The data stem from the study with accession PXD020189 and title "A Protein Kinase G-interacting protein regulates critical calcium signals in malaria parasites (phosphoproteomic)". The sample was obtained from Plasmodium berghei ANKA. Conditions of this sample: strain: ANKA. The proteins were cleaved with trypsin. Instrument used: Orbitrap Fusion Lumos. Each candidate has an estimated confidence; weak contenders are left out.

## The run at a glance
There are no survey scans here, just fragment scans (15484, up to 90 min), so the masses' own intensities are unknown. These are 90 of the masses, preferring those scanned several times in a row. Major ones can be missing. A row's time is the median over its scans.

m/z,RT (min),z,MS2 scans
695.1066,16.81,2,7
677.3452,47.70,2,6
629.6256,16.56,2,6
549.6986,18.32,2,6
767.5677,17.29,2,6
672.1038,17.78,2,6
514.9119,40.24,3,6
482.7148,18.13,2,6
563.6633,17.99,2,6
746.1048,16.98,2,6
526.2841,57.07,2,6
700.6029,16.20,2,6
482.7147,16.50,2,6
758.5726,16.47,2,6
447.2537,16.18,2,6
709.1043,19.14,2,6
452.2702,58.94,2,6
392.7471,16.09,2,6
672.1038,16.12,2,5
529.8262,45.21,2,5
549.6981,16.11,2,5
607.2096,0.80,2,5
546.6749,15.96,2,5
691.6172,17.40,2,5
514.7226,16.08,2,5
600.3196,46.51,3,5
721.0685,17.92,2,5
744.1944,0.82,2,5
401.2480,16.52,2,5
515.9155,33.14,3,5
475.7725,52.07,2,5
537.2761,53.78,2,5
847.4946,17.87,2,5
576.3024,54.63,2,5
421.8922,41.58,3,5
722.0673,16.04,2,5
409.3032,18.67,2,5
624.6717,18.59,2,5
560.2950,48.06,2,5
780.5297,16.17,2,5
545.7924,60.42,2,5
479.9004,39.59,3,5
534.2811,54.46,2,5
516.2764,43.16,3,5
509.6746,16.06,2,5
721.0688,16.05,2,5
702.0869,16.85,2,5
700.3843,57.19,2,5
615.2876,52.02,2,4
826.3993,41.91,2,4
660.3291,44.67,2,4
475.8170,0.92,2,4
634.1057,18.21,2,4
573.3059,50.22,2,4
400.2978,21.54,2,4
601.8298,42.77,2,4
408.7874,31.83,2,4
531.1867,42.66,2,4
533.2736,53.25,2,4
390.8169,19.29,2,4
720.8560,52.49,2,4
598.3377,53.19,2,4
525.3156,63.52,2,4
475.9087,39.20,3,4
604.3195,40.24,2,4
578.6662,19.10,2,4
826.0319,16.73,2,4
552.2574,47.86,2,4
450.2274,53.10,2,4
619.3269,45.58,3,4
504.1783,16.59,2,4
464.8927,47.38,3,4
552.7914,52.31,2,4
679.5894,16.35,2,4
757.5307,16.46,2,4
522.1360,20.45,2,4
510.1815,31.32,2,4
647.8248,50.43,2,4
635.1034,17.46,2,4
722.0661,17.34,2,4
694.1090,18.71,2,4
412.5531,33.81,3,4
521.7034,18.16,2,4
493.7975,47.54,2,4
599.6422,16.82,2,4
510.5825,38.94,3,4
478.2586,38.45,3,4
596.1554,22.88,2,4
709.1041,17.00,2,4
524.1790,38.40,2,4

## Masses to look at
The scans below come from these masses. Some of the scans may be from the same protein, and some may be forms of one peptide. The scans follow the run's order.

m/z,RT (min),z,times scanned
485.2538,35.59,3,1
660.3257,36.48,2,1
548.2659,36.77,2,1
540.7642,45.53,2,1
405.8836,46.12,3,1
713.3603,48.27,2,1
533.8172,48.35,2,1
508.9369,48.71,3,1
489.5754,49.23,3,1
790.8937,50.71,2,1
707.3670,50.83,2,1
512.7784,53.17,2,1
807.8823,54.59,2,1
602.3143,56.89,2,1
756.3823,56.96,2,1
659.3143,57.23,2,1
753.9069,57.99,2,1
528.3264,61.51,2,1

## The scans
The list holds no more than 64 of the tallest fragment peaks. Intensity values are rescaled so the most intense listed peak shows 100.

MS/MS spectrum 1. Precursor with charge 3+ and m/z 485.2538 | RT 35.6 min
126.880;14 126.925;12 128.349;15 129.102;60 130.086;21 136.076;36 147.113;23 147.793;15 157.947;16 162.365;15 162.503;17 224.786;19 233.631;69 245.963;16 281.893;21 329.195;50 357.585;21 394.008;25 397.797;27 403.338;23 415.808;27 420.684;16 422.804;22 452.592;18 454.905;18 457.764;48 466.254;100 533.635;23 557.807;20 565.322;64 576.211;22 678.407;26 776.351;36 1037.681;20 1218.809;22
Top candidate: M(ox)KEEELLVHGPR (90%)
Source protein: SNF2 helicase, putative (PBANKA_0508100, A0A509AG56)
Marked peaks:
| m/z | ion |
|---|---|
| 233.631 | y4^2+ |
| 329.195 | y3 |
| 466.254 | y4 |
| 565.322 | y5 |
| 678.407 | y6 |
| 776.351 | b6 |

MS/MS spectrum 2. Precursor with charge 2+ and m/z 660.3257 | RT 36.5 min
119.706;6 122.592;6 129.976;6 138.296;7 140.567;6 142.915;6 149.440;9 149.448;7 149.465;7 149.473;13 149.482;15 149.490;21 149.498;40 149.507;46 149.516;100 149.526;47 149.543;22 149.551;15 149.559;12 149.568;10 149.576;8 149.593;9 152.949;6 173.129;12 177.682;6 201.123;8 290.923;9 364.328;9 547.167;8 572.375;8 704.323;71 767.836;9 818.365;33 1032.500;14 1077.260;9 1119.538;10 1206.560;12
Top candidate: ISSTLNPESTDR (90%)
Source protein: Exported protein IBIS1 (PBANKA_1365500, A0A509AT96)
Marked peaks:
| m/z | ion |
|---|---|
| 173.129 | a2 |
| 201.123 | b2 |
| 704.323 | y6 |
| 818.365 | y7 |
| 1032.500 | y9 |
| 1119.538 | y10 |
| 1206.560 | y11 |

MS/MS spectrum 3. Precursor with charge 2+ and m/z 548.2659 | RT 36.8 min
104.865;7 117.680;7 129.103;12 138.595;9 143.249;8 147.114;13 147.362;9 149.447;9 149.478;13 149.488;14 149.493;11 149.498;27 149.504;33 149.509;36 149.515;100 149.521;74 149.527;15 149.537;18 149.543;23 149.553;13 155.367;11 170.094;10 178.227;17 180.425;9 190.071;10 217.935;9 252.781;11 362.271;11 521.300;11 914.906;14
Top candidate: no reliable match

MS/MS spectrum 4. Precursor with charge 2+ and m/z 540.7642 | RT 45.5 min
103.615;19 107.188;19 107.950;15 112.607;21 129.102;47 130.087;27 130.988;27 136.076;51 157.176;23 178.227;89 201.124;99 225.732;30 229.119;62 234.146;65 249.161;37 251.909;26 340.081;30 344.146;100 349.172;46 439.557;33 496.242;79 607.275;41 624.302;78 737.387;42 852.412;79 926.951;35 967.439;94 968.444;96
Top candidate: LDDIQFDSK (99%)
Source protein: SNF2 helicase, putative (PBANKA_0508100, A0A509AG56)
Marked peaks:
| m/z | ion |
|---|---|
| 129.102 | y1-H2O |
| 130.087 | y1-NH3 |
| 201.124 | a2 |
| 229.119 | b2 |
| 234.146 | y2 |
| 344.146 | b3 |
| 349.172 | y3 |
| 496.242 | y4 |
| 607.275 | y5-NH3 |
| 624.302 | y5 |
| 737.387 | y6 |
| 852.412 | y7 |
| 967.439 | y8 |
| 968.444 | y8 isotope |

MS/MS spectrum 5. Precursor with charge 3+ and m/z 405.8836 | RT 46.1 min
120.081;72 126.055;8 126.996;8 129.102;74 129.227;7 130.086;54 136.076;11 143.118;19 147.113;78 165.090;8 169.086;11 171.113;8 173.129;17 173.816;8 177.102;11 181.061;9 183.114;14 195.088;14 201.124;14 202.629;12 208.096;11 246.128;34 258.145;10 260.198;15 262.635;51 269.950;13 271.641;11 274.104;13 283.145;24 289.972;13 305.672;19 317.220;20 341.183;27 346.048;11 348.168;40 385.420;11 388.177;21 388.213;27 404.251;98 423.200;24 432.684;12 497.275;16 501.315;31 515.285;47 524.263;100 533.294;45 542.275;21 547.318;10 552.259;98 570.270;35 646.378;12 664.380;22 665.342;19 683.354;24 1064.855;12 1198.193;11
Top candidate: EVHGFLESGIK (99%)
Source protein: Origin recognition complex subunit 1 (PBANKA_0602000, A0A509AH43)
Marked peaks:
| m/z | ion |
|---|---|
| 120.081 | immonium F |
| 129.102 | y1-H2O |
| 130.086 | y1-NH3 |
| 143.118 | GI-CO internal |
| 147.113 | y1 |
| 171.113 | GI internal |
| 195.088 | HG internal |
| 201.124 | a2 |
| 202.629 | y4^2+ |
| 258.145 | y5-H2O^2+ |
| 260.198 | y2 |
| 274.104 | ESG internal |
| 317.220 | y3 |
| 348.168 | b3-H2O |
| 404.251 | y4 |
| 423.200 | b4 |
| 515.285 | y5-H2O |
| 533.294 | y5 |
| 542.275 | a5 |
| 552.259 | b5-H2O |
| 570.270 | b5 |
| 646.378 | y6 |
| 665.342 | b6-H2O |
| 683.354 | b6 |

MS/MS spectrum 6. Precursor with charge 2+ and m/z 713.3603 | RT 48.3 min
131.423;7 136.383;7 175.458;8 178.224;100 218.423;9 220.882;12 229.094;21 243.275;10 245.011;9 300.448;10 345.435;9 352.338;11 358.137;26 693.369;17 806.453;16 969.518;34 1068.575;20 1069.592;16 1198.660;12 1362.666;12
Top candidate: NNEVYIYQVQR (99%)
Source protein: Sentrin-specific protease 2, putative (PBANKA_1228500, A0A509AM72)
Marked peaks:
| m/z | ion |
|---|---|
| 229.094 | b2 |
| 358.137 | b3 |
| 693.369 | y5 |
| 806.453 | y6 |
| 969.518 | y7 |

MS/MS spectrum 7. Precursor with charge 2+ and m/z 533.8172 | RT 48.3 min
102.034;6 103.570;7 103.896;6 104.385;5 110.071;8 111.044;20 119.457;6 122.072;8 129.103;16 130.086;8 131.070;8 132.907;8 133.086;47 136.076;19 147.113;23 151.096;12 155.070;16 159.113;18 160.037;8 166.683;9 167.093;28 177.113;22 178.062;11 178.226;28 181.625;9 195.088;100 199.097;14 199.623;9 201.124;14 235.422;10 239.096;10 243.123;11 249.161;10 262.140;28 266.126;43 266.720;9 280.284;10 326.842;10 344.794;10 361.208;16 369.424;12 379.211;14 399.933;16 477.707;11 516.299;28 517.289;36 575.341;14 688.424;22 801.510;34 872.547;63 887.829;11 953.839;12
Top candidate: GHALLTLVDK (99%)
Source protein: Sad1/UNC domain-containing protein, putative (PBANKA_1303200, A0A509ARC5)
Marked peaks:
| m/z | ion |
|---|---|
| 110.071 | immonium H |
| 129.103 | y1-H2O |
| 130.086 | y1-NH3 |
| 147.113 | y1 |
| 167.093 | a2 |
| 195.088 | b2 |
| 262.140 | y2 |
| 266.126 | b3 |
| 361.208 | y3 |
| 379.211 | b4 |
| 575.341 | y5 |
| 688.424 | y6 |
| 801.510 | y7 |
| 872.547 | y8 |

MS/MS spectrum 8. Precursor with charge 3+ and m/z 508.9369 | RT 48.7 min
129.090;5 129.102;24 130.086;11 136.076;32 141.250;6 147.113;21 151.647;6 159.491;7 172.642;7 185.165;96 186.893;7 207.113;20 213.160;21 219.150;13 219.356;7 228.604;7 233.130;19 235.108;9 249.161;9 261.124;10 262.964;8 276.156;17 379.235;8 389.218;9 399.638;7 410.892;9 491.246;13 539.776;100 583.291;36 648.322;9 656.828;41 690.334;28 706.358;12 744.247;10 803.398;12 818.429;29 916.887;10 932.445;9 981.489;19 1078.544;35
Top candidate: LVFSPYKGDEIEK (99%)
Source protein: Origin recognition complex subunit 1 (PBANKA_0602000, A0A509AH43)
Marked peaks:
| m/z | ion |
|---|---|
| 129.102 | y1-H2O |
| 130.086 | y1-NH3 |
| 136.076 | immonium Y |
| 147.113 | y1 |
| 185.165 | a2 |
| 207.113 | FS-CO internal |
| 213.160 | b2 |
| 233.130 | PY-CO internal |
| 235.108 | FS internal |
| 261.124 | PY internal |
| 276.156 | y2 |
| 389.218 | PYK internal |
| 491.246 | y8^2+ |
| 539.776 | y9^2+ |
| 583.291 | y10^2+ |
| 656.828 | y11^2+ |
| 690.334 | y6 |
| 706.358 | y12^2+ |
| 818.429 | y7 |
| 981.489 | y8 |
| 1078.544 | y9 |

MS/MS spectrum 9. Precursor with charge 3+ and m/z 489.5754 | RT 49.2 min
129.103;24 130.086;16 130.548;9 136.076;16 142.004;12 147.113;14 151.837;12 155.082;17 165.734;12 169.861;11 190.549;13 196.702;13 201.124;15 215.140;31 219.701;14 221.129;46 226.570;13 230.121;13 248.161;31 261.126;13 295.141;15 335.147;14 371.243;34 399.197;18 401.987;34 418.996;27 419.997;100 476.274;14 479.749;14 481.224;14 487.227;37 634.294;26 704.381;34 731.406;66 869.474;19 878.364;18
Top candidate: SRENFEDIIDTK (99%)
Source protein: Origin recognition complex subunit 1 (PBANKA_0602000, A0A509AH43)
Marked peaks:
| m/z | ion |
|---|---|
| 129.103 | y1-H2O |
| 130.086 | y1-NH3 |
| 147.113 | y1 |
| 248.161 | y2 |
| 476.274 | y4 |
| 487.227 | b4 |
| 634.294 | b5 |
| 704.381 | y6 |
| 878.364 | b7 |

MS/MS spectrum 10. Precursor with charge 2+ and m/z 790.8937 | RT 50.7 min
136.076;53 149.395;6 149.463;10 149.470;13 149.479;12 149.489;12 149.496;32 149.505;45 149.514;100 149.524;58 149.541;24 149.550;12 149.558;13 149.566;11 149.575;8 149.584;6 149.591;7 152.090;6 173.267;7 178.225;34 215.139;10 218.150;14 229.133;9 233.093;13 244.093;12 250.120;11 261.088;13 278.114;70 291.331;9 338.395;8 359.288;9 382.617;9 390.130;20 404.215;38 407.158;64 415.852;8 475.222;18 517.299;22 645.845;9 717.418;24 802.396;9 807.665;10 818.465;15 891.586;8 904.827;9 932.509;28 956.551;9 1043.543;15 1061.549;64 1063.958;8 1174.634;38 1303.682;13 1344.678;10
Top candidate: YNEIENTSLIGEAK (99%)
Source protein: SNF2 helicase, putative (PBANKA_0508100, A0A509AG56)
Marked peaks:
| m/z | ion |
|---|---|
| 136.076 | immonium Y |
| 218.150 | y2 |
| 244.093 | NE internal |
| 250.120 | a2 |
| 261.088 | b2-NH3 |
| 278.114 | b2 |
| 390.130 | b3-NH3 |
| 404.215 | y4 |
| 407.158 | b3 |
| 517.299 | y5 |
| 717.418 | y7 |
| 818.465 | y8 |
| 932.509 | y9 |
| 1043.543 | y10-H2O |
| 1061.549 | y10 |
| 1174.634 | y11 |
| 1303.682 | y12 |

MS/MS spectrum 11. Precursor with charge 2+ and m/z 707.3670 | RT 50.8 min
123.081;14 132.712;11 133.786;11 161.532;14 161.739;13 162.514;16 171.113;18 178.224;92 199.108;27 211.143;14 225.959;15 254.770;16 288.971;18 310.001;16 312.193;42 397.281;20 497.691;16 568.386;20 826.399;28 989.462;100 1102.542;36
Top candidate: TPLIYYNSSVEK (90%)
Source protein: Sad1/UNC domain-containing protein, putative (PBANKA_1303200, A0A509ARC5)
Marked peaks:
| m/z | ion |
|---|---|
| 171.113 | a2 |
| 199.108 | b2 |
| 211.143 | PL internal |
| 312.193 | b3 |
| 826.399 | y7 |
| 989.462 | y8 |
| 1102.542 | y9 |

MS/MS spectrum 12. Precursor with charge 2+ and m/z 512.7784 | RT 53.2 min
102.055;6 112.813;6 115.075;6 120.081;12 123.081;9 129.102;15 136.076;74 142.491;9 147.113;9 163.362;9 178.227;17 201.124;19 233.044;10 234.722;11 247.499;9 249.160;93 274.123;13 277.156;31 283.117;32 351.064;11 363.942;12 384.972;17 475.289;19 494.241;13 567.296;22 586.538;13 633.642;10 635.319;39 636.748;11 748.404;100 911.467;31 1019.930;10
Top candidate: LYLC(cam)LNTK (90%)
Source protein: Sentrin-specific protease 2, putative (PBANKA_1228500, A0A509AM72)
Marked peaks:
| m/z | ion |
|---|---|
| 129.102 | y1-H2O |
| 136.076 | immonium Y |
| 147.113 | y1 |
| 249.160 | a2 |
| 274.123 | LC(cam) internal |
| 277.156 | b2 |
| 475.289 | y4 |
| 635.319 | y5 |
| 748.404 | y6 |
| 911.467 | y7 |

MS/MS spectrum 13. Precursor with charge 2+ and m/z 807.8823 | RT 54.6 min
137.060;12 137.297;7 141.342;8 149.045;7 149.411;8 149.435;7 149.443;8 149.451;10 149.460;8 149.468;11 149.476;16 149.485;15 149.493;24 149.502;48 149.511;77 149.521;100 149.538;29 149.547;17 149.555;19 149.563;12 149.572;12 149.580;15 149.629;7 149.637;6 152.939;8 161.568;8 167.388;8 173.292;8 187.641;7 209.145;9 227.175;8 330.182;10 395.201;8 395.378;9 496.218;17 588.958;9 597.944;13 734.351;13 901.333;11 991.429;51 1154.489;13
Top candidate: ILSFYPC(cam)TNNNSGK (90%)
Source protein: Sentrin-specific protease 2, putative (PBANKA_1228500, A0A509AM72)
Marked peaks:
| m/z | ion |
|---|---|
| 227.175 | b2 |
| 496.218 | y9^2+ |
| 734.351 | y7 |
| 991.429 | y9 |
| 1154.489 | y10 |

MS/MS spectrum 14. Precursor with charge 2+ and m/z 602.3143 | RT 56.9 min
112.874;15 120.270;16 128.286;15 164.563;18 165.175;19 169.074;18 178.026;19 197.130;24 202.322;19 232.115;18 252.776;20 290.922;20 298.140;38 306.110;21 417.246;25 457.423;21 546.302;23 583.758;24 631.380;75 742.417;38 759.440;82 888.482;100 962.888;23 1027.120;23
Top candidate: DSIEQTILER (90%)
Source protein: SNF2 helicase, putative (PBANKA_0508100, A0A509AG56)
Marked peaks:
| m/z | ion |
|---|---|
| 298.140 | b3-H2O |
| 417.246 | y3 |
| 631.380 | y5 |
| 742.417 | y6-NH3 |
| 759.440 | y6 |
| 888.482 | y7 |

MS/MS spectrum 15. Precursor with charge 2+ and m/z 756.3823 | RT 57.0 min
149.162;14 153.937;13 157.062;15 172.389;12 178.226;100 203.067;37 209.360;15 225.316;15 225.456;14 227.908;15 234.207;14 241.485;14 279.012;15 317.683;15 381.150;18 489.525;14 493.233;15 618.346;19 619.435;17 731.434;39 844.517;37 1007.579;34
Top candidate: SDSSQYILEQTLK (90%)
Source protein: AT-rich interactive domain-containing protein, putative (PBANKA_0102400, A0A509AGM9)
Marked peaks:
| m/z | ion |
|---|---|
| 203.067 | b2 |
| 618.346 | y5 |
| 731.434 | y6 |
| 844.517 | y7 |
| 1007.579 | y8 |

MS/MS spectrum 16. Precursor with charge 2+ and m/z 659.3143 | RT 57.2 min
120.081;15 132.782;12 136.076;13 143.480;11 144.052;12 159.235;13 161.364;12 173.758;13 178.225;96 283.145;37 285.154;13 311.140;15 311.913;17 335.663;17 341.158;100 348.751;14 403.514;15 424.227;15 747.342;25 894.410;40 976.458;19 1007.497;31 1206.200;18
Top candidate: FYLFSNQENR (90%)
Source protein: AT-rich interactive domain-containing protein, putative (PBANKA_0102400, A0A509AGM9)
Marked peaks:
| m/z | ion |
|---|---|
| 120.081 | immonium F |
| 136.076 | immonium Y |
| 283.145 | a2 |
| 311.140 | b2 |
| 424.227 | b3 |
| 747.342 | y6 |
| 894.410 | y7 |
| 1007.497 | y8 |

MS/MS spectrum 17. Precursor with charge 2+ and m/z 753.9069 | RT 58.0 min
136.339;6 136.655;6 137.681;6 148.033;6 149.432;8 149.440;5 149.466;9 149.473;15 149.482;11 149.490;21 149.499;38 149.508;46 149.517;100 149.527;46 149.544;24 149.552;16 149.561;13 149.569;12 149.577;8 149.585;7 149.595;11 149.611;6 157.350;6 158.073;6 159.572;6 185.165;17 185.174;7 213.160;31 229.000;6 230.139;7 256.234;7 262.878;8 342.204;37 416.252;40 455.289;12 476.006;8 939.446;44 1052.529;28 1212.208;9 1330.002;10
Top candidate: VIEILGSDTYPATK (90%)
Source protein: Sad1/UNC domain-containing protein, putative (PBANKA_1303200, A0A509ARC5)
Marked peaks:
| m/z | ion |
|---|---|
| 185.165 | a2 |
| 213.160 | b2 |
| 342.204 | b3 |
| 416.252 | y4 |
| 455.289 | b4 |
| 939.446 | y9 |
| 1052.529 | y10 |

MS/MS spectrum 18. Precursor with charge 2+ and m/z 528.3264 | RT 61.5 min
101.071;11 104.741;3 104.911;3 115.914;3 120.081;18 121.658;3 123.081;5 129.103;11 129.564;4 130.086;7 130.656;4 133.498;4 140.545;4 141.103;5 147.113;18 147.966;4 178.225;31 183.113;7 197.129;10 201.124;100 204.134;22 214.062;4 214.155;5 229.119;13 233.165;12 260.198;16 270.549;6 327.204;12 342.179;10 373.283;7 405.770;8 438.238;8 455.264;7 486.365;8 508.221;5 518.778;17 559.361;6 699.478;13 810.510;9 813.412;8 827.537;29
Top candidate: DIQNVIILK (99%)
Source protein: Sad1/UNC domain-containing protein, putative (PBANKA_1303200, A0A509ARC5)
Marked peaks:
| m/z | ion |
|---|---|
| 101.071 | immonium Q |
| 129.103 | y1-H2O |
| 130.086 | y1-NH3 |
| 147.113 | y1 |
| 201.124 | a2 |
| 229.119 | b2 |
| 260.198 | y2 |
| 327.204 | NVI internal |
| 342.179 | QNV internal |
| 373.283 | y3 |
| 455.264 | IQNV internal |
| 486.365 | y4 |
| 699.478 | y6 |
| 810.510 | y7-NH3 |
| 827.537 | y7 |

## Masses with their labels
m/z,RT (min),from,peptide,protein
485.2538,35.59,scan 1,M(ox)KEEELLVHGPR,"SNF2 helicase, putative (A0A509AG56)"
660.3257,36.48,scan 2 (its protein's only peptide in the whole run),ISSTLNPESTDR,Exported protein IBIS1 (A0A509AT96) (rests on one peptide)
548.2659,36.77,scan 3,unknown,-
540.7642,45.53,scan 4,LDDIQFDSK,"SNF2 helicase, putative (A0A509AG56)"
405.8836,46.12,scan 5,EVHGFLESGIK,Origin recognition complex subunit 1 (A0A509AH43)
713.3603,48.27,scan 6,NNEVYIYQVQR,"Sentrin-specific protease 2, putative (A0A509AM72)"
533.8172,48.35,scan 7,GHALLTLVDK,"Sad1/UNC domain-containing protein, putative (A0A509ARC5)"
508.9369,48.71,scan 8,LVFSPYKGDEIEK,Origin recognition complex subunit 1 (A0A509AH43)
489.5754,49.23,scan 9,SRENFEDIIDTK,Origin recognition complex subunit 1 (A0A509AH43)
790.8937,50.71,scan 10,YNEIENTSLIGEAK,"SNF2 helicase, putative (A0A509AG56)"
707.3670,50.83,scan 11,TPLIYYNSSVEK,"Sad1/UNC domain-containing protein, putative (A0A509ARC5)"
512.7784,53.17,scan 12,LYLC(cam)LNTK,"Sentrin-specific protease 2, putative (A0A509AM72)"
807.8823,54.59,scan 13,ILSFYPC(cam)TNNNSGK,"Sentrin-specific protease 2, putative (A0A509AM72)"
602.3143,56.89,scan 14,DSIEQTILER,"SNF2 helicase, putative (A0A509AG56)"
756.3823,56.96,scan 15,SDSSQYILEQTLK,"AT-rich interactive domain-containing protein, putative (A0A509AGM9)"
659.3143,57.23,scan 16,FYLFSNQENR,"AT-rich interactive domain-containing protein, putative (A0A509AGM9)"
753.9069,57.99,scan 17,VIEILGSDTYPATK,"Sad1/UNC domain-containing protein, putative (A0A509ARC5)"
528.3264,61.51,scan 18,DIQNVIILK,"Sad1/UNC domain-containing protein, putative (A0A509ARC5)"

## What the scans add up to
- Scans 1, 4, 10 and 14: 4 peptides of SNF2 helicase, putative (PBANKA_0508100, A0A509AG56). These scans cover residues 1267-1280, 1512-1521, 1723-1734 and 1813-1821 of its 2673 residues.
- Scans 5, 8 and 9: 3 peptides of Origin recognition complex subunit 1 (PBANKA_0602000, A0A509AH43). These scans cover residues 432-443, 642-652 and 807-819 of its 1038 residues.
- Scans 6, 12 and 13: 3 peptides of Sentrin-specific protease 2, putative (PBANKA_1228500, A0A509AM72). These scans cover residues 84-97 and 112-130 of its 1420 residues.
- Scans 7, 11, 17 and 18: 4 peptides of Sad1/UNC domain-containing protein, putative (PBANKA_1303200, A0A509ARC5). These scans cover residues 128-141, 450-458, 1364-1373 and 1543-1554 of its 1671 residues.
- Scans 15 and 16: 2 peptides of AT-rich interactive domain-containing protein, putative (PBANKA_0102400, A0A509AGM9). These scans cover residues 636-648 and 1198-1207 of its 1841 residues.